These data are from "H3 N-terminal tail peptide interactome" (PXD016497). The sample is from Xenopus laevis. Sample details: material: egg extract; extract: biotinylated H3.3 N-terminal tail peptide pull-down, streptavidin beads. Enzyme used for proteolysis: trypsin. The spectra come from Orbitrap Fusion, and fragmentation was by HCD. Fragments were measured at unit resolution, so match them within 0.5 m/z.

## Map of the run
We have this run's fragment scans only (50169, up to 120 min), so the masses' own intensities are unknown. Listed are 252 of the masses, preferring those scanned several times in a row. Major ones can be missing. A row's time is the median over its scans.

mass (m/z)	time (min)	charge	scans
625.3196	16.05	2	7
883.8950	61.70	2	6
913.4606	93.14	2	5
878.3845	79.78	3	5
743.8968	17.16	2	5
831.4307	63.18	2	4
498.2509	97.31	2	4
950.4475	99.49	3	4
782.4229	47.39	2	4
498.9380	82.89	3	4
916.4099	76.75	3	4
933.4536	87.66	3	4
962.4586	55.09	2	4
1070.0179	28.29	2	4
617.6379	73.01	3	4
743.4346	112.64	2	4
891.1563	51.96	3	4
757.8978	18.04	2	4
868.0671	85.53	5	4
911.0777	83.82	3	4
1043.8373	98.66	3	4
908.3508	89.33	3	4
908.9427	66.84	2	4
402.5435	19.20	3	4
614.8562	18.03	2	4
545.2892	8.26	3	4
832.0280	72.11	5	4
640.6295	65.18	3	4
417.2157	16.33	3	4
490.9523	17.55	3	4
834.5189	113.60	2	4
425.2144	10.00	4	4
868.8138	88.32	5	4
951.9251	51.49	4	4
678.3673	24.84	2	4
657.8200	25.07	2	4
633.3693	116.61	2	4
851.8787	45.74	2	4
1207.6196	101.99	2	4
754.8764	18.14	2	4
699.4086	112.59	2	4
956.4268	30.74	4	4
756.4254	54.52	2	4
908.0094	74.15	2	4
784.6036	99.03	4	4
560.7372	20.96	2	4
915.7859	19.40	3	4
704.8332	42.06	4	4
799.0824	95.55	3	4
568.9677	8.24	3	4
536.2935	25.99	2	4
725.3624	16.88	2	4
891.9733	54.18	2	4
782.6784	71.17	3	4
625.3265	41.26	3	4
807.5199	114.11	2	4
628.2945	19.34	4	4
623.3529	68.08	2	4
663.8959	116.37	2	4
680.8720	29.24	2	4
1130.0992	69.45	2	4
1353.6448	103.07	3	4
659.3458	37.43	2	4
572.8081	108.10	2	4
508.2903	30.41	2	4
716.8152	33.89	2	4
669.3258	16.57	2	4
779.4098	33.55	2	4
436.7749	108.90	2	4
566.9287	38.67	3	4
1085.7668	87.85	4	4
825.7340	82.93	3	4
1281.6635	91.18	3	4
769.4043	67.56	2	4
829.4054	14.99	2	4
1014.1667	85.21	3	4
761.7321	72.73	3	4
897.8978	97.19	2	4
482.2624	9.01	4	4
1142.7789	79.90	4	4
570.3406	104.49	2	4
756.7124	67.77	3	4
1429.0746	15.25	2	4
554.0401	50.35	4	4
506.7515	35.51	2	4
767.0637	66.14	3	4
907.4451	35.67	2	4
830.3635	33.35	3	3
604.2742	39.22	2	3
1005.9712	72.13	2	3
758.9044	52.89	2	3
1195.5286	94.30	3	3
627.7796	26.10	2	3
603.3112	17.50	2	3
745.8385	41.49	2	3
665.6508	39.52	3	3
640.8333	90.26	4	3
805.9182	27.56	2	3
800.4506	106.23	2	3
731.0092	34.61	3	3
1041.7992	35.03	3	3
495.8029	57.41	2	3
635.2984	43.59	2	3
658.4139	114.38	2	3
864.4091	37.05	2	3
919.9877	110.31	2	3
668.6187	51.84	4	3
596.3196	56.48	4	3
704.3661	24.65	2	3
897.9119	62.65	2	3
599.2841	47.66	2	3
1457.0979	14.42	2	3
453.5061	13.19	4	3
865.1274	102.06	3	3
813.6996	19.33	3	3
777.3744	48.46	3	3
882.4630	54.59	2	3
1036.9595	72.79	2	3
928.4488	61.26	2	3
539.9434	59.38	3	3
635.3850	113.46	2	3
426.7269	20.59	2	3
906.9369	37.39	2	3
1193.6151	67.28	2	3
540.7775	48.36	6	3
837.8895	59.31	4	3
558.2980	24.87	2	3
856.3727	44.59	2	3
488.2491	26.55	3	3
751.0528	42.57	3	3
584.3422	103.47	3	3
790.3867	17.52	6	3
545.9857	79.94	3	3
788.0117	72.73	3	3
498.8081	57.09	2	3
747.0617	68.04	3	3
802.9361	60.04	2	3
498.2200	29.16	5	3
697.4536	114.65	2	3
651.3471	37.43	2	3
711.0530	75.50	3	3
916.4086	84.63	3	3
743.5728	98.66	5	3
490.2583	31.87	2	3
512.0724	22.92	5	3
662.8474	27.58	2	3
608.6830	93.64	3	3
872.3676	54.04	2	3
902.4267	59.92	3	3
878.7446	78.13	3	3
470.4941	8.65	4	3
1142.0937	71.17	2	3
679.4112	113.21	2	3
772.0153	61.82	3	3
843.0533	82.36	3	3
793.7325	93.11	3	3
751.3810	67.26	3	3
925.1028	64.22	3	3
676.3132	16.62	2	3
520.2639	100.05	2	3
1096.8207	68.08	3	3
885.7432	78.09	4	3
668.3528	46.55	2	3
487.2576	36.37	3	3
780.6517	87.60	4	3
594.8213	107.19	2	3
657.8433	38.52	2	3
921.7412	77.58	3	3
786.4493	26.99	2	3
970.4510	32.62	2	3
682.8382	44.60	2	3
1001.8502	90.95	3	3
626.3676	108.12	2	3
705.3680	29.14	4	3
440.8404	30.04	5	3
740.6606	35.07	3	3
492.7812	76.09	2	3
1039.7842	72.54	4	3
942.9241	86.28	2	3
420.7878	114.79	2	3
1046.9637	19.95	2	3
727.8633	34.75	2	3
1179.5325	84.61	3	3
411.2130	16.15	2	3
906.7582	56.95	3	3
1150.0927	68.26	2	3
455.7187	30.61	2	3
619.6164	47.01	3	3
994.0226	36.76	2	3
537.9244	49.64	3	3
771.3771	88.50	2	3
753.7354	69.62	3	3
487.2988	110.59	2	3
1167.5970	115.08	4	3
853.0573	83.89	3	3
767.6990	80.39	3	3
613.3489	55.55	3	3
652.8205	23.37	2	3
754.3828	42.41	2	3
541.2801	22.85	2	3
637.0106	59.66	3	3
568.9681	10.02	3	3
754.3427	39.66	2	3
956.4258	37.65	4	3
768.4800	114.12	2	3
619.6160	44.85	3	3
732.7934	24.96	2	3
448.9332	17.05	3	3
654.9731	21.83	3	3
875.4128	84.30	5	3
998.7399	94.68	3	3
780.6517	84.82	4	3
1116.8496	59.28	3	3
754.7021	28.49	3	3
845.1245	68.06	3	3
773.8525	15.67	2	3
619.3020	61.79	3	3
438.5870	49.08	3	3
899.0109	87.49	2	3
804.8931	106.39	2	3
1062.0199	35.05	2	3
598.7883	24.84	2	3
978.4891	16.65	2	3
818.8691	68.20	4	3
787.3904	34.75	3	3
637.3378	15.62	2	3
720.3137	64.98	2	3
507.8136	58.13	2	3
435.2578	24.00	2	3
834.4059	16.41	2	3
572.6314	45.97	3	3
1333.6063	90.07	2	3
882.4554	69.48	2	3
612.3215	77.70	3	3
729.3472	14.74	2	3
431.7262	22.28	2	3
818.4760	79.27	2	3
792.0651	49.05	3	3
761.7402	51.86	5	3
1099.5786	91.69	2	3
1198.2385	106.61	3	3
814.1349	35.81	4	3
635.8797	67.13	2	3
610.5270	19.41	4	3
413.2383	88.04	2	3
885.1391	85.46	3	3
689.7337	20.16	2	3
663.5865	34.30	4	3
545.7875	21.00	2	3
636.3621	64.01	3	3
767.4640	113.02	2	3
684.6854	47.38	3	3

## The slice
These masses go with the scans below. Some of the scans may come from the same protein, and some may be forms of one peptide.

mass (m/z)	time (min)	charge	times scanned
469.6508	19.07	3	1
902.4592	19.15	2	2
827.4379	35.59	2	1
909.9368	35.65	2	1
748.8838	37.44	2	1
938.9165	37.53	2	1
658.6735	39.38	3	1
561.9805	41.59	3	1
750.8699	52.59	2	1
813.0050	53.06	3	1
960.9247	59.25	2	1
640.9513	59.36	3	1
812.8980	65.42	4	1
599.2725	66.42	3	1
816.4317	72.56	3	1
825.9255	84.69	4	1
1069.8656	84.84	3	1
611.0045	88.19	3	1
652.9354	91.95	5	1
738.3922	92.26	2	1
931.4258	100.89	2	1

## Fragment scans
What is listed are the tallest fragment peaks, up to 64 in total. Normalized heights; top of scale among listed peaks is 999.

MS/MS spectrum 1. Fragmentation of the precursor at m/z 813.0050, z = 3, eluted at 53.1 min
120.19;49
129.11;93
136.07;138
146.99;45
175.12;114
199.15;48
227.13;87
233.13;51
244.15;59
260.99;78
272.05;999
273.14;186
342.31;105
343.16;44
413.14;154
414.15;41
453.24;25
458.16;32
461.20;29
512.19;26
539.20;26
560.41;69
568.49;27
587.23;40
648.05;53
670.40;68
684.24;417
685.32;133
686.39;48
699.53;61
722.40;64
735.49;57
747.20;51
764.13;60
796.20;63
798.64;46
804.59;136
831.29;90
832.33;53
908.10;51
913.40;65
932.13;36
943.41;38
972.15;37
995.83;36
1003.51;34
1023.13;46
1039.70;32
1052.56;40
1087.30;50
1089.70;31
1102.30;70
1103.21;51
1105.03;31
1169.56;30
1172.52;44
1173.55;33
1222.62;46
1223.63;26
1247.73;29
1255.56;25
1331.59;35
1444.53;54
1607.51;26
Peptide call: M(+15.99)ES(-18.01)CNAEHVCIGGGGYFPEADPR (15%); or M(+15.99)E(-18.01)SCNAEHVCIGGGGYFPEADPR (10%); or M(+15.99)ESCNAE(-18.01)HVCIGGGGYFPEADPR (10%); or anything else (65%)
Annotated peaks (top candidate): 136.07 = imm(Y), 175.12 = y1, 272.05 = y2, 458.16 = y4, 587.23 = y5, 684.24 = y6, 685.32 = y6 iso1, 722.40 = b15++, 831.29 = y7, 832.33 = y7 iso1, 1102.30 = b10, 1103.21 = b10 iso1, 1222.62 = y12, 1223.63 = y12 iso1

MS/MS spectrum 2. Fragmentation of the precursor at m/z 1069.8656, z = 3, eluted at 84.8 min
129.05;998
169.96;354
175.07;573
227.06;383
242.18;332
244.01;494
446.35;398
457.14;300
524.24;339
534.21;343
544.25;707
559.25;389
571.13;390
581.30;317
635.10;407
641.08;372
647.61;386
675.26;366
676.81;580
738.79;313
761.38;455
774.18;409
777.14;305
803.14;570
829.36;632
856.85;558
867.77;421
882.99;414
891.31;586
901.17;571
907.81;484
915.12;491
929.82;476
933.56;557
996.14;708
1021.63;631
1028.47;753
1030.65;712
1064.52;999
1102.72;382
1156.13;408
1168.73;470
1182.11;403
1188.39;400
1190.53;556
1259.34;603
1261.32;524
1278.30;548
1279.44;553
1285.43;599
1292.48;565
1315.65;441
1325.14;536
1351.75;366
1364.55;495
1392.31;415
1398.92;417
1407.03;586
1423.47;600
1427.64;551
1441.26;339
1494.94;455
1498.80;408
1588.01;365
Peptide call: MAQDLKEVIEHLNTSAGPGDASNPLQQICK (90%)
Annotated peaks: 129.05 = y1-H2O, 175.07 = a2, 559.25 = b5, 761.38 = b13++, 829.36 = y7, 891.31 = b16++, 901.17 = y18++, 1028.47 = b9, 1030.65 = y9, 1190.53 = b23++, 1261.32 = y24++, 1325.14 = y25++, 1423.47 = b27++, 1427.64 = y14, 1498.80 = y15

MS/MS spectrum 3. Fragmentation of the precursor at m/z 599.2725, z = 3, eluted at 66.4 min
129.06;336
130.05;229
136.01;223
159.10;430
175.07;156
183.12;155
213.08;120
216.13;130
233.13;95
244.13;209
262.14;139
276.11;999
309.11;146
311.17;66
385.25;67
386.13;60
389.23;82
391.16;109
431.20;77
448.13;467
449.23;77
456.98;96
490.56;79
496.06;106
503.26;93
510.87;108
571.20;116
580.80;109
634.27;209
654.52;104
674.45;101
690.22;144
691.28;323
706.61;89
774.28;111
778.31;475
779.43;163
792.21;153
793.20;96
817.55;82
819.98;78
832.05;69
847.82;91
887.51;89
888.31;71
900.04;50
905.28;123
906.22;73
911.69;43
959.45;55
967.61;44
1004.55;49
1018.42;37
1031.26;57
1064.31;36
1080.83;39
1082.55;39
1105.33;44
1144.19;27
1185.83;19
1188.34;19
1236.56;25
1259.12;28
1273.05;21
Peptide call: not identified

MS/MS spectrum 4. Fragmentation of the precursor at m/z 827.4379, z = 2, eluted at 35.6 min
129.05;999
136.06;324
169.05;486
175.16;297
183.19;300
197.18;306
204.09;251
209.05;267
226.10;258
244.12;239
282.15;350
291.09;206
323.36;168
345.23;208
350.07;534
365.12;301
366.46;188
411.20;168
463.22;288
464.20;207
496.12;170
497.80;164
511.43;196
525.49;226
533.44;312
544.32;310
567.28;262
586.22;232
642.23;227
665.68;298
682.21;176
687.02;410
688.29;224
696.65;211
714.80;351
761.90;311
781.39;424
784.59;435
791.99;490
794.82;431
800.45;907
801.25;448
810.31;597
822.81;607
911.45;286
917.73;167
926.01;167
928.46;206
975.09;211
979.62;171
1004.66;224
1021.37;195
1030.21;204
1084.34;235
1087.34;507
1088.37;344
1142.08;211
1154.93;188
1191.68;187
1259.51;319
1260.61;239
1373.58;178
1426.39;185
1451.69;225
Peptide call: APLLGDGPRPFNQSGK (99%)
Annotated peaks: 129.05 = y1-H2O, 169.05 = b2, 204.09 = y2, 282.15 = b3, 291.09 = y3, 533.44 = y5, 544.32 = y10++, 567.28 = b6, 687.02 = y13++, 791.99 = y15++, 1087.34 = y10, 1088.37 = y10 iso1, 1259.51 = y12, 1260.61 = y12 iso1

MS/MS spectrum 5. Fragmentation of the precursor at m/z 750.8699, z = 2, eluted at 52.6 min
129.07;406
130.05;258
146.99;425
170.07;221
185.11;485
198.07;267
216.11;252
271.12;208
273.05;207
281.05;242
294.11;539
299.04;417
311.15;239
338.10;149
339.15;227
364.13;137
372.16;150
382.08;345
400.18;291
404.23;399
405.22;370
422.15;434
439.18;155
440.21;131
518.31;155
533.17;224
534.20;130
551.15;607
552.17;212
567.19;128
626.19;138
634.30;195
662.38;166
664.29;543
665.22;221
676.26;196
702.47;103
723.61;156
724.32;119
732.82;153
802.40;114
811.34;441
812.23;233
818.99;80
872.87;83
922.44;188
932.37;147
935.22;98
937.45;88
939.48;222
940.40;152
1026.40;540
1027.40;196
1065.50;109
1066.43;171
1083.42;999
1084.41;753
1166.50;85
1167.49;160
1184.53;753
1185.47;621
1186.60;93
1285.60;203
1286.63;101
Peptide call: GGTTTGSQFLEQFK (99%)
Annotated peaks: 129.07 = y1-H2O, 146.99 = y1, 198.07 = b3-H2O, 216.11 = b3, 294.11 = y2, 299.04 = b4-H2O, 400.18 = b5-H2O, 404.23 = y3-H2O, 422.15 = y3, 533.17 = y4-H2O or y9-H2O++, 551.15 = y4, 552.17 = y4 iso1, 664.29 = y5, 665.22 = y5 iso1, 811.34 = y6, 812.23 = y6 iso1, 932.37 = b10-H2O, 939.48 = y7, 940.40 = y7 iso1, 1026.40 = y8, 1027.40 = y8 iso1, 1065.50 = y9-H2O, 1066.43 = y9-NH3, 1083.42 = y9, 1084.41 = y9 iso1, 1166.50 = y10-H2O, 1167.49 = y10-NH3, 1184.53 = y10, 1185.47 = y10 iso1, 1285.60 = y11, 1286.63 = y11 iso1

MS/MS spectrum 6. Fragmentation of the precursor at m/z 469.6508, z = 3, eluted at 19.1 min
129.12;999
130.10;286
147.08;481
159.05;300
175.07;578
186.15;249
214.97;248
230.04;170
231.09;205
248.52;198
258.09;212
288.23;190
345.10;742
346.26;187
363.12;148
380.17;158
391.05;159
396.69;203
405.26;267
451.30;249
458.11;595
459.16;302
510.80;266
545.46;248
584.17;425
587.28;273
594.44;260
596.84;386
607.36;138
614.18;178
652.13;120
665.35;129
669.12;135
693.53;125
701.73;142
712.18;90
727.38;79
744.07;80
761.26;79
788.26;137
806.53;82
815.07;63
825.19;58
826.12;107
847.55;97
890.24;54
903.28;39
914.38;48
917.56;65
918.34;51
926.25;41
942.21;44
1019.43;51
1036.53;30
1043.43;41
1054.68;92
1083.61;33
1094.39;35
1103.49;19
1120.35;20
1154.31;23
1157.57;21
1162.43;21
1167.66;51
Peptide call: unknown

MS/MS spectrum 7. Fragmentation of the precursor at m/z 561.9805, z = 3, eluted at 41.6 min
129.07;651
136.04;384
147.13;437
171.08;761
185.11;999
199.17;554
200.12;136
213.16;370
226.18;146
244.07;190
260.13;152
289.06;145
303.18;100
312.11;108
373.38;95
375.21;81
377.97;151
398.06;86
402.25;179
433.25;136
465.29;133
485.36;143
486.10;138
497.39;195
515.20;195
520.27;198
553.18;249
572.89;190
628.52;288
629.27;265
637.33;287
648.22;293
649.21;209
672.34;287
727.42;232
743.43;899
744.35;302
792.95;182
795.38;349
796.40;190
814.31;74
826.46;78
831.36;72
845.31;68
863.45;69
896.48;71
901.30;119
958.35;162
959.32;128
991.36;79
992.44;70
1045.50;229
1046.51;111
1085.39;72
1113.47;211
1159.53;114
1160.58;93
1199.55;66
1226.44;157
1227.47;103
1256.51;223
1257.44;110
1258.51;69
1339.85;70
Peptide call: VVLVEDAGRNEELIK (99%)
Annotated peaks: 129.07 = y1-H2O, 147.13 = y1, 171.08 = a2, 199.17 = b2, 260.13 = y2, 312.11 = b3, 373.38 = y3 or y6++, 485.36 = y4-NH3, 515.20 = y9++, 572.89 = y10++, 628.52 = y11-H2O++, 637.33 = y11++ or b6-H2O, 727.42 = y6-H2O, 743.43 = y13++, 792.95 = y14++, 958.35 = y8

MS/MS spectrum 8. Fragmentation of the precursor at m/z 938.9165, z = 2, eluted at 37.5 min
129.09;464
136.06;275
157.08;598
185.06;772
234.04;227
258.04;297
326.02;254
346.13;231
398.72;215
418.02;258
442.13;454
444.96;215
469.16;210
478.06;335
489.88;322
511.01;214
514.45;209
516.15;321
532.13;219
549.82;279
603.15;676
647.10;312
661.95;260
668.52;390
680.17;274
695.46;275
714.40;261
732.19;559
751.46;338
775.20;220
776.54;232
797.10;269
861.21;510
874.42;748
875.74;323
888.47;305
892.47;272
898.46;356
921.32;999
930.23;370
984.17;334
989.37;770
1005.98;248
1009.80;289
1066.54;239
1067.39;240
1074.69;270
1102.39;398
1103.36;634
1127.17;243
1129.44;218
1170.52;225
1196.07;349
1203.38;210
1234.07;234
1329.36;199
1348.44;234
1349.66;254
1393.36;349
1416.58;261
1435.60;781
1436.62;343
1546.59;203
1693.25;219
Peptide call: AIEQSDMLQEEDESPR (99%)
Annotated peaks: 157.08 = a2, 185.06 = b2, 442.13 = b4, 603.15 = y5, 732.19 = y6, 775.20 = b7, 861.21 = y7, 888.47 = b8, 930.23 = p-H2O++, 989.37 = y8, 1102.39 = y9, 1348.44 = y11, 1435.60 = y12, 1436.62 = y12 iso1, 1546.59 = y13-NH3

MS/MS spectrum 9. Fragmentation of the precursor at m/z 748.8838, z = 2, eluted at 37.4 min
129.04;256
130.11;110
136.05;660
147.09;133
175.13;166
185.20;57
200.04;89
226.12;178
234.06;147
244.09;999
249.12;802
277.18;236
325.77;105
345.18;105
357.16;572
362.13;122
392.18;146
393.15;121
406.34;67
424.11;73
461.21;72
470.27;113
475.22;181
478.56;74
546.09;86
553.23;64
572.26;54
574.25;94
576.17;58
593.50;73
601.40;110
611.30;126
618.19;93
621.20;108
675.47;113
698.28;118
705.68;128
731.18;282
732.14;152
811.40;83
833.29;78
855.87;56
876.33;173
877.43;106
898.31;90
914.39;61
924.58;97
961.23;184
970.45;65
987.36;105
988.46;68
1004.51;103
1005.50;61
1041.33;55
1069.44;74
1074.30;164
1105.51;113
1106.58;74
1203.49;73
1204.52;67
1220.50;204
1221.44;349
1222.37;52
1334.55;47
Peptide call: YLDTQNSSLLQSK (99%)
Annotated peaks: 129.04 = y1-H2O, 147.09 = y1, 234.06 = y2, 249.12 = a2, 277.18 = b2, 345.18 = y3-NH3, 362.13 = y3, 392.18 = b3, 475.22 = y4 or b4-H2O, 553.23 = y10++, 621.20 = b5, 675.47 = y6, 876.33 = y8, 877.43 = y8 iso1, 987.36 = y9-NH3, 988.46 = y9-NH3 iso1, 1004.51 = y9, 1105.51 = y10, 1106.58 = y10 iso1, 1203.49 = y11-NH3, 1204.52 = y11-NH3 iso1, 1220.50 = y11

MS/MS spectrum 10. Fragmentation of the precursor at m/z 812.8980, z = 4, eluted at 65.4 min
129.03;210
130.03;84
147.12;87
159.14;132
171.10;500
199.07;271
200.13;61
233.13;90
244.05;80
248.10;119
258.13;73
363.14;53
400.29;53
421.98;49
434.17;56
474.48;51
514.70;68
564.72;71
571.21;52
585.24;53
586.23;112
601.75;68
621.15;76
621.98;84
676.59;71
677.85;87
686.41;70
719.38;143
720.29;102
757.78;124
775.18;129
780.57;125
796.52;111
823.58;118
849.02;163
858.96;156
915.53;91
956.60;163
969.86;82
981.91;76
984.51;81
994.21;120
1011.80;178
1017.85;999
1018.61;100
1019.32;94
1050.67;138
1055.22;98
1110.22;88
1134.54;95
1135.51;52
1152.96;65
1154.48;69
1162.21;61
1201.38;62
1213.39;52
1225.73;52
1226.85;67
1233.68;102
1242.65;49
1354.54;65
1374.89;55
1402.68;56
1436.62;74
Peptide call: VVADGEGRPDEQWIFISSKDADLTNAADTK (99%)
Annotated peaks: 129.03 = y1-H2O, 147.12 = y1, 159.14 = imm(W), 171.10 = a2, 199.07 = b2, 248.10 = y2, 363.14 = y3, 434.17 = y4, 571.21 = b6, 775.18 = y15++, 849.02 = y16++, 915.53 = b25+++, 994.21 = b18++, 1017.85 = y28+++, 1019.32 = y10, 1050.67 = y29+++, 1134.54 = y11, 1135.51 = y11 iso1, 1436.62 = y14

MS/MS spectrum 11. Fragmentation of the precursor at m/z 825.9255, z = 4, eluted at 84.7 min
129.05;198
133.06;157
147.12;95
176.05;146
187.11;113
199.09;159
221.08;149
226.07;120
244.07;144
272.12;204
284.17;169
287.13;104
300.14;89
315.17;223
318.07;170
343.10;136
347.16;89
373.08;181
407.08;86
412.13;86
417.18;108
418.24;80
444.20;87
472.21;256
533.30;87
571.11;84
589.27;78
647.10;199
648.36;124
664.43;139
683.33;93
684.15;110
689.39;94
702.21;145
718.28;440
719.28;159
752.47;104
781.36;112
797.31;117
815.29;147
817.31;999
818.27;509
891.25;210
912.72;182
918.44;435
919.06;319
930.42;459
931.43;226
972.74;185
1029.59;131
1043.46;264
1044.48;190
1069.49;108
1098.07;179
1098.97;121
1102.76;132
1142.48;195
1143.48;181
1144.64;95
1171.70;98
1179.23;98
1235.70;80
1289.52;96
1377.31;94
Peptide call: FTSVIPTNVFGPHDNFNIDDGHVLPGLIHK (90%)
Annotated peaks: 129.05 = y1-H2O, 147.12 = y1, 199.09 = y3++, 221.08 = a2, 284.17 = y2, 318.07 = b3-H2O, 417.18 = b4-H2O, 664.43 = y6, 918.44 = y25+++, 1069.49 = y19++, 1098.07 = y20++, 1171.70 = y21++, 1377.31 = y25++

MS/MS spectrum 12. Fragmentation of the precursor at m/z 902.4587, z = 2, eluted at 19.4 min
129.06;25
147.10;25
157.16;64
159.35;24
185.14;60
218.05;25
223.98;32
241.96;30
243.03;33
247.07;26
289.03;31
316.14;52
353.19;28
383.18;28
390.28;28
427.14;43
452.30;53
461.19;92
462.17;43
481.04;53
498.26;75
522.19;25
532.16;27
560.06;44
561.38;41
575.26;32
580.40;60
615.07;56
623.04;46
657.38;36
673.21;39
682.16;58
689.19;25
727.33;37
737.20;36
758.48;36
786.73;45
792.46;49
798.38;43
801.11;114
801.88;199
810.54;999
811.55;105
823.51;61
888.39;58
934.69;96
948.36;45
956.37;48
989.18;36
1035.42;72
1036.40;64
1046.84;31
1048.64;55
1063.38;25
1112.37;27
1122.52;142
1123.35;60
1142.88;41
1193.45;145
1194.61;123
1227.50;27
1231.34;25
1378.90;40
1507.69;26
Peptide call: ALPSGGQASSTDTAVATAAK (99%)
Annotated peaks: 129.06 = y1-H2O, 147.10 = y1, 157.16 = a2, 185.14 = b2, 218.05 = y2, 289.03 = y3, 390.28 = y4, 461.19 = y5, 560.06 = y6, 682.16 = b8, 801.11 = y18-H2O++, 810.54 = y18++, 948.36 = y10, 1035.42 = y11, 1122.52 = y12, 1123.35 = y12 iso1, 1193.45 = y13, 1194.61 = y13 iso1, 1227.50 = b14-NH3

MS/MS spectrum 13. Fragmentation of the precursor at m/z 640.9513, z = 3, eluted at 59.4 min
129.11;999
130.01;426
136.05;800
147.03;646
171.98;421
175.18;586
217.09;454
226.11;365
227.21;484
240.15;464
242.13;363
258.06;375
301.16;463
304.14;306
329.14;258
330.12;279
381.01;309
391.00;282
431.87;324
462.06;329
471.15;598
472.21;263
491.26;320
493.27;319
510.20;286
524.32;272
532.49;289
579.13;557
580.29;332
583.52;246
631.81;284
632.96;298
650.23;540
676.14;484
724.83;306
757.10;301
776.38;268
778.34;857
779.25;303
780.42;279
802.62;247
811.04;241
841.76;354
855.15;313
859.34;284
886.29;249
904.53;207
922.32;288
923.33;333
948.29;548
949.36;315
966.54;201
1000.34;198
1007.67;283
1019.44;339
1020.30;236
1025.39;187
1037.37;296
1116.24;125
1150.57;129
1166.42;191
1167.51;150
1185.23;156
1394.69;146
Peptide call: NGEPEEDMAGLQAFQER (99%)
Annotated peaks: 171.98 = b2, 175.18 = y1, 301.16 = b3, 304.14 = y2, 431.87 = y3, 510.20 = y9++ or b5-NH3, 579.13 = y4, 650.23 = y5, 778.34 = y6, 779.25 = y6 iso1, 811.04 = y14++, 948.29 = y8, 949.36 = y8 iso1, 1019.44 = y9, 1020.30 = y9 iso1, 1150.57 = y10, 1394.69 = y12

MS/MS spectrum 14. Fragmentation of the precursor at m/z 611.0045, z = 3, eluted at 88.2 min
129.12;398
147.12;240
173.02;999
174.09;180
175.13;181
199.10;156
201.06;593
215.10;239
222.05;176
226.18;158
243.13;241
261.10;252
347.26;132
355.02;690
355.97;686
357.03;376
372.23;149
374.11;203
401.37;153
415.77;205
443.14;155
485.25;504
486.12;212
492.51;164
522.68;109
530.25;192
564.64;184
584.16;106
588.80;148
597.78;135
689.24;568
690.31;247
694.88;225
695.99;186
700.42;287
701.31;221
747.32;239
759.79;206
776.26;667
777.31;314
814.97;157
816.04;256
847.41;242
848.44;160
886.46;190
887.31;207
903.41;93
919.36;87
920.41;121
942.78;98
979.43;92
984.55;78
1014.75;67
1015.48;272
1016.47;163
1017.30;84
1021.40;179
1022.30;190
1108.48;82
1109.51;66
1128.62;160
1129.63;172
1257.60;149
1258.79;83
Peptide call: SLLEMELESVGIRLNK (99%)
Annotated peaks: 129.12 = y1-H2O, 147.12 = y1, 173.02 = a2, 201.06 = b2, 243.13 = y2-H2O, 261.10 = y2, 374.11 = y3, 443.14 = b4, 530.25 = y4, 564.64 = y10++, 694.88 = y12++, 700.42 = y6, 816.04 = y14++, 886.46 = y8, 1015.48 = y9, 1016.47 = y9 iso1, 1128.62 = y10, 1257.60 = y11, 1258.79 = y11 iso1

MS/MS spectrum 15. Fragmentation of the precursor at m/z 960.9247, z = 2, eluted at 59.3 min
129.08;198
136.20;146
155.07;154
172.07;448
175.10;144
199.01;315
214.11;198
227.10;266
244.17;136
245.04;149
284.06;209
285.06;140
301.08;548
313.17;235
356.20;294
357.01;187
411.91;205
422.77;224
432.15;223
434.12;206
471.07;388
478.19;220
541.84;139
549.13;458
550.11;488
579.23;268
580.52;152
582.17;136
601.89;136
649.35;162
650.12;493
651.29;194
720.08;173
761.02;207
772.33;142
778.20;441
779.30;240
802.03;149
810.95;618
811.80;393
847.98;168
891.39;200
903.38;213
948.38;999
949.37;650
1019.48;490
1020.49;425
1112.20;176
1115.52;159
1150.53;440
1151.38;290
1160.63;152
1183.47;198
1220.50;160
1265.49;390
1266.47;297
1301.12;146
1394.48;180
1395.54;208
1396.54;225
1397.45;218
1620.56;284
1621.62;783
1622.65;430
The same neutral mass as scan 13, at another charge and at about the same time. Recurring here: scan 13's y4, y5, y6, y8, y9, y10, y12 and y14++.
Peptide call: NGEPEEDMAGLQAFQER (99%)
Annotated peaks: 155.07 = b2-NH3, 172.07 = b2, 175.10 = y1, 284.06 = b3-NH3, 301.08 = b3, 432.15 = y3, 579.23 = y4, 650.12 = y5, 651.29 = y5 iso1, 778.20 = y6, 779.30 = y6 iso1, 810.95 = y14++, 891.39 = y7, 948.38 = y8, 949.37 = y8 iso1, 1019.48 = y9, 1150.53 = y10, 1151.38 = y10 iso1, 1265.49 = y11, 1266.47 = y11 iso1, 1394.48 = y12, 1620.56 = y14

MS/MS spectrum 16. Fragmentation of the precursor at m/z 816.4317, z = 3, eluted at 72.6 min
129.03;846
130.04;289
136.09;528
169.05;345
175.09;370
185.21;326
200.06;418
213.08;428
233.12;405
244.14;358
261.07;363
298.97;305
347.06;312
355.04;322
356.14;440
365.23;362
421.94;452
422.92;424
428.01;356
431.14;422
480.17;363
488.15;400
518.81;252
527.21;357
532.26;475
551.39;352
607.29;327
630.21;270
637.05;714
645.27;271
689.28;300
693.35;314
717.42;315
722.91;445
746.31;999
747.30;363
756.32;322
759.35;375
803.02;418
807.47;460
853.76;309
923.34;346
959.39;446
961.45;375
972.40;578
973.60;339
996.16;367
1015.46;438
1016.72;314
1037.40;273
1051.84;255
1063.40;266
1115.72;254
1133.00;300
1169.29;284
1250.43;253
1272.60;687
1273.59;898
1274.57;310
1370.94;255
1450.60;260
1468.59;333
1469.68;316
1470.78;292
Peptide call: IFTASSVSSVPVPSENVTITAGQR (99%)
Annotated peaks: 175.09 = y1, 233.12 = a2, 261.07 = b2, 431.14 = y4, 480.17 = y9++, 532.26 = y5, 607.29 = b6, 637.05 = y12++ or b13++, 645.27 = y6, 689.28 = b7-NH3, 746.31 = y7, 747.30 = y7 iso1, 959.39 = y9, 961.45 = b10-H2O, 1272.60 = y12 or b13, 1450.60 = y14-H2O, 1468.59 = y14, 1469.68 = y14 iso1

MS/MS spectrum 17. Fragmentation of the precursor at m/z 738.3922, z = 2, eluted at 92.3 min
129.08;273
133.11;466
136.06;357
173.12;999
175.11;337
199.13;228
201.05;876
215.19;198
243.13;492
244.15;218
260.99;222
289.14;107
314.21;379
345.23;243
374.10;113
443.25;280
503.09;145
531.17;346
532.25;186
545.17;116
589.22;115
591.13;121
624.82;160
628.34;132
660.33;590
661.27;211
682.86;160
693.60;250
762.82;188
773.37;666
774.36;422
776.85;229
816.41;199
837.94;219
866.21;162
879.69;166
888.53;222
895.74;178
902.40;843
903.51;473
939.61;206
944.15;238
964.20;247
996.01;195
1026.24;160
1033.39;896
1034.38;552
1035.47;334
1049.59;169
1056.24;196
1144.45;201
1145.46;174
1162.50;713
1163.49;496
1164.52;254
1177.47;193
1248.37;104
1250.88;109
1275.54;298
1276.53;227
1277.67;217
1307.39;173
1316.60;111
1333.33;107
Against scan 14, the neutral mass is about 355.22 Da lighter. The peaks in common include scan 14's b2 and b4. Moved by the same mass: that scan's y4 to 175.11 (y1 here), y6 to 345.23 (y3 here), y8 to 531.17 (y5 here), y9 to 660.33 (y6 here), y10 to 773.37 (y7 here).
Peptide call: SLLEMELESVGIR (99%)
Annotated peaks: 173.12 = a2, 175.11 = y1, 201.05 = b2, 314.21 = b3, 345.23 = y3, 443.25 = b4, 531.17 = y5, 660.33 = y6, 661.27 = y6 iso1, 773.37 = y7, 774.36 = y7 iso1, 816.41 = b7, 902.40 = y8, 903.51 = y8 iso1, 1033.39 = y9, 1034.38 = y9 iso1, 1144.45 = y10-H2O, 1145.46 = y10-H2O iso1, 1162.50 = y10, 1163.49 = y10 iso1, 1275.54 = y11, 1276.53 = y11 iso1

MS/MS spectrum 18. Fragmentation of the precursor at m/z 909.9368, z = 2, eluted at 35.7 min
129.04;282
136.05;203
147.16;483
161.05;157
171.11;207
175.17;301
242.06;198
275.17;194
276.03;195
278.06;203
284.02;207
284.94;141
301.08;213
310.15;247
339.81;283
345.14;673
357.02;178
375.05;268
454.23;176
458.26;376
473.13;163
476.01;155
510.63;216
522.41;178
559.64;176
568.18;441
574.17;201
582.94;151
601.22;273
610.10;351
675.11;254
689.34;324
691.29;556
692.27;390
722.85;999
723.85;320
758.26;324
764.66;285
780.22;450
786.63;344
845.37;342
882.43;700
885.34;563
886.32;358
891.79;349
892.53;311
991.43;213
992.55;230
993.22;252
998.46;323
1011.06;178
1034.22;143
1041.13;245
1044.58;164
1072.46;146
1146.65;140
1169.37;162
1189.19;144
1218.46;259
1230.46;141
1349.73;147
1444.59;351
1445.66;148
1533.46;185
Peptide call: STADPEGYLGHPVNAYK (99%)
Annotated peaks: 129.04 = y1-H2O, 136.05 = imm(Y), 147.16 = y1, 161.05 = a2, 171.11 = b2-H2O, 242.06 = b3-H2O, 310.15 = y2, 357.02 = b4-H2O, 375.05 = b4, 454.23 = b5-H2O, 601.22 = b6, 610.10 = y11++, 691.29 = y6, 722.85 = y13++, 780.22 = y14++, 885.34 = y8, 886.32 = y8 iso1, 991.43 = b10, 998.46 = y9, 1218.46 = y11, 1444.59 = y13, 1445.66 = y13 iso1

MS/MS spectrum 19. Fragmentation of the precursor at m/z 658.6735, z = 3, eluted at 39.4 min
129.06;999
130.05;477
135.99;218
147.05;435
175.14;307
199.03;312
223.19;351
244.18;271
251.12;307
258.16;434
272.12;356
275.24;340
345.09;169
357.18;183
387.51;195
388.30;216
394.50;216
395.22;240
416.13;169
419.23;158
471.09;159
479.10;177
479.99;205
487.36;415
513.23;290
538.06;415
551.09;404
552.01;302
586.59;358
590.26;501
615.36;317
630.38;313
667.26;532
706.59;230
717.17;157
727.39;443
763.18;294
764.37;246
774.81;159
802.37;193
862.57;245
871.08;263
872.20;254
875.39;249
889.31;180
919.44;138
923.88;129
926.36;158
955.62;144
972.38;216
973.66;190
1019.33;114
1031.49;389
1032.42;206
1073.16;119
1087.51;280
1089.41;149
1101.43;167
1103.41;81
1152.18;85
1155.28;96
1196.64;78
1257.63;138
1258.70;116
Peptide call: HIIDTHGLDTGSITPSGPR (99%)
Annotated peaks: 175.14 = y1, 223.19 = a2, 251.12 = b2, 272.12 = y2, 387.51 = b11+++ or b7++, 416.13 = y4, 479.10 = b4, 513.23 = y5, 615.36 = b12-H2O++, 727.39 = y7, 862.57 = y17++, 919.44 = y18++, 972.38 = y10, 1087.51 = y11, 1103.41 = b10, 1257.63 = y13, 1258.70 = y13 iso1

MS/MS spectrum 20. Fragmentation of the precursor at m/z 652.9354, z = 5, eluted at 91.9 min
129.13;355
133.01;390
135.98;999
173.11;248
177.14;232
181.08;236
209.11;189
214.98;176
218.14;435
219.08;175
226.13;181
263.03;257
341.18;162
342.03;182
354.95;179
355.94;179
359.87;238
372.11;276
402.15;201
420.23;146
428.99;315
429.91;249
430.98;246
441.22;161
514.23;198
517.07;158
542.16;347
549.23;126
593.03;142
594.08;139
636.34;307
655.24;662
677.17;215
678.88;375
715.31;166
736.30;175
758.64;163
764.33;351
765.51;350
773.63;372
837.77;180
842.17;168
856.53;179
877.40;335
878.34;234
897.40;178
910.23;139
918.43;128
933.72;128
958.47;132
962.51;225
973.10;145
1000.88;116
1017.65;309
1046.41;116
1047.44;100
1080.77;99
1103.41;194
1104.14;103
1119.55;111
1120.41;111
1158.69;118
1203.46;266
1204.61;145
Peptide call: AHYGLLFDEYQGLAHLEALELLSKESDAK (99%)
Annotated peaks: 129.13 = y1-H2O, 135.98 = imm(Y), 181.08 = a2, 209.11 = b2, 214.98 = b4++, 218.14 = y2, 372.11 = b3, 402.15 = y4-H2O or b7++, 420.23 = y4, 428.99 = b4, 514.23 = a5, 542.16 = b5, 549.23 = y5, 655.24 = b6, 677.17 = y6 or b18+++, 764.33 = y7, 773.63 = y14++, 842.17 = y15++, 877.40 = y8, 878.34 = y8 iso1, 962.51 = y18++, 1017.65 = y19-H2O++, 1046.41 = b9, 1119.55 = y10

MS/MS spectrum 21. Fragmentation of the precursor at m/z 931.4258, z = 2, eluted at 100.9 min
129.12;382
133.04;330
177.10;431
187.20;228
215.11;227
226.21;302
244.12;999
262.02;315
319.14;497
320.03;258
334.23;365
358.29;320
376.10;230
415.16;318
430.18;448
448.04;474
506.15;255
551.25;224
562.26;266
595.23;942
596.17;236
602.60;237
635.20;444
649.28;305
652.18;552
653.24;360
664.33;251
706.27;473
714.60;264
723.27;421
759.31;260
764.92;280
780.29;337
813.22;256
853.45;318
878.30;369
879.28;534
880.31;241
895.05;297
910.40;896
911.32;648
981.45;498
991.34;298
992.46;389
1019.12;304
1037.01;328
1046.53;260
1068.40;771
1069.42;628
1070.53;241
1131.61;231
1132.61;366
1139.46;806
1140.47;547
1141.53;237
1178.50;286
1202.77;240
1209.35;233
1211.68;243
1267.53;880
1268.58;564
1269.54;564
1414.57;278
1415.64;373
Peptide call: (+42.01)-SGFNFGAASAGGFSFGNPK (99%)
Annotated peaks: 129.12 = y1-H2O, 187.20 = b2, 244.12 = y2, 334.23 = b3, 358.29 = y3, 415.16 = y4, 430.18 = b4-H2O, 448.04 = b4, 562.26 = y5, 595.23 = b5, 596.17 = b5 iso1, 635.20 = b6-NH3, 649.28 = y6, 652.18 = b6, 706.27 = b7-NH3, 723.27 = b7, 764.92 = y16++, 853.45 = y8, 910.40 = y9, 911.32 = y9 iso1, 981.45 = y10, 991.34 = b11-H2O, 1068.40 = y11, 1069.42 = y11 iso1, 1139.46 = y12, 1140.47 = y12 iso1, 1267.53 = y14, 1268.58 = y14 iso1, 1414.57 = y15

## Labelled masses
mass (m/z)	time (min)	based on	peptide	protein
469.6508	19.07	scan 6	unknown	-
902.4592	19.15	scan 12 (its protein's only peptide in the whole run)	ALPSGGQASSTDTAVATAAK	a variant or close relative of ndufa7.L (rests on one peptide)
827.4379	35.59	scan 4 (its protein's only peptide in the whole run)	APLLGDGPRPFNQSGK	wdr33.S (rests on one peptide)
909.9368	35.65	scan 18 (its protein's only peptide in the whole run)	STADPEGYLGHPVNAYK	p4ha2.S (rests on one peptide)
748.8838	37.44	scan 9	YLDTQNSSLLQSK	patl1
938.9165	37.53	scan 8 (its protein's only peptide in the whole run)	AIEQSDMLQEEDESPR	Ap1s1 (rests on one peptide)
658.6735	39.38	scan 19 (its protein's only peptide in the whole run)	HIIDTHGLDTGSITPSGPR	pdhx.L (rests on one peptide)
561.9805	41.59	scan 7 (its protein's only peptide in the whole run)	VVLVEDAGRNEELIK	Protein ECT2 (A0A974CSK9) (rests on one peptide)
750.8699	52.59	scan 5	GGTTTGSQFLEQFK	UBA domain-containing protein (A0A974CBG4)
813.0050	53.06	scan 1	M(+15.99)ES(-18.01)CNAEHVCIGGGGYFPEADPR (only a guess)	cgl.2.L, if the peptide is right
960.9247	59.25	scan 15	NGEPEEDMAGLQAFQER	nup155.L
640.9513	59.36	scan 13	NGEPEEDMAGLQAFQER	nup155.L
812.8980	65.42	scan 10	VVADGEGRPDEQWIFISSKDADLTNAADTK	GDP-L-fucose synthase (Q32N37)
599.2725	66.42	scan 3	unknown	-
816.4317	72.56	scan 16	IFTASSVSSVPVPSENVTITAGQR	UBA domain-containing protein (A0A974CBG4)
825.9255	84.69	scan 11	FTSVIPTNVFGPHDNFNIDDGHVLPGLIHK	GDP-L-fucose synthase (Q32N37)
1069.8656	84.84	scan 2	MAQDLKEVIEHLNTSAGPGDASNPLQQICK	nup62.L
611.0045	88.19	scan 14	SLLEMELESVGIRLNK	drg2.S
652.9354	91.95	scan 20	AHYGLLFDEYQGLAHLEALELLSKESDAK	Protein FAM114A2 (A0A974D6Y5)
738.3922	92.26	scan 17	SLLEMELESVGIR	drg2.S
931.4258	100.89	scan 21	(+42.01)-SGFNFGAASAGGFSFGNPK	nup62.L

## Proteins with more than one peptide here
- Scans 2 and 21: 2 peptides of Nuclear pore glycoprotein p62 (nup62.L, A0A8J1LET0). These scans cover residues 11-29 and 481-510 of its 556 residues.
- Scans 5 and 16: 2 peptides of UBA domain-containing protein (XELAEV_18040821mg, A0A974CBG4). These scans cover residues 228-251 and 325-338 of its 1092 residues.
- Scans 10 and 11: 2 peptides of GDP-L-fucose synthase (LOC398450, Q32N37). These scans cover residues 41-70 and 180-209 of its 336 residues.
- Scans 14 and 17: 2 peptides of Developmentally-regulated GTP-binding protein 2 (drg2.S, Q76FS4). These scans cover residues 157-172 of its 364 residues.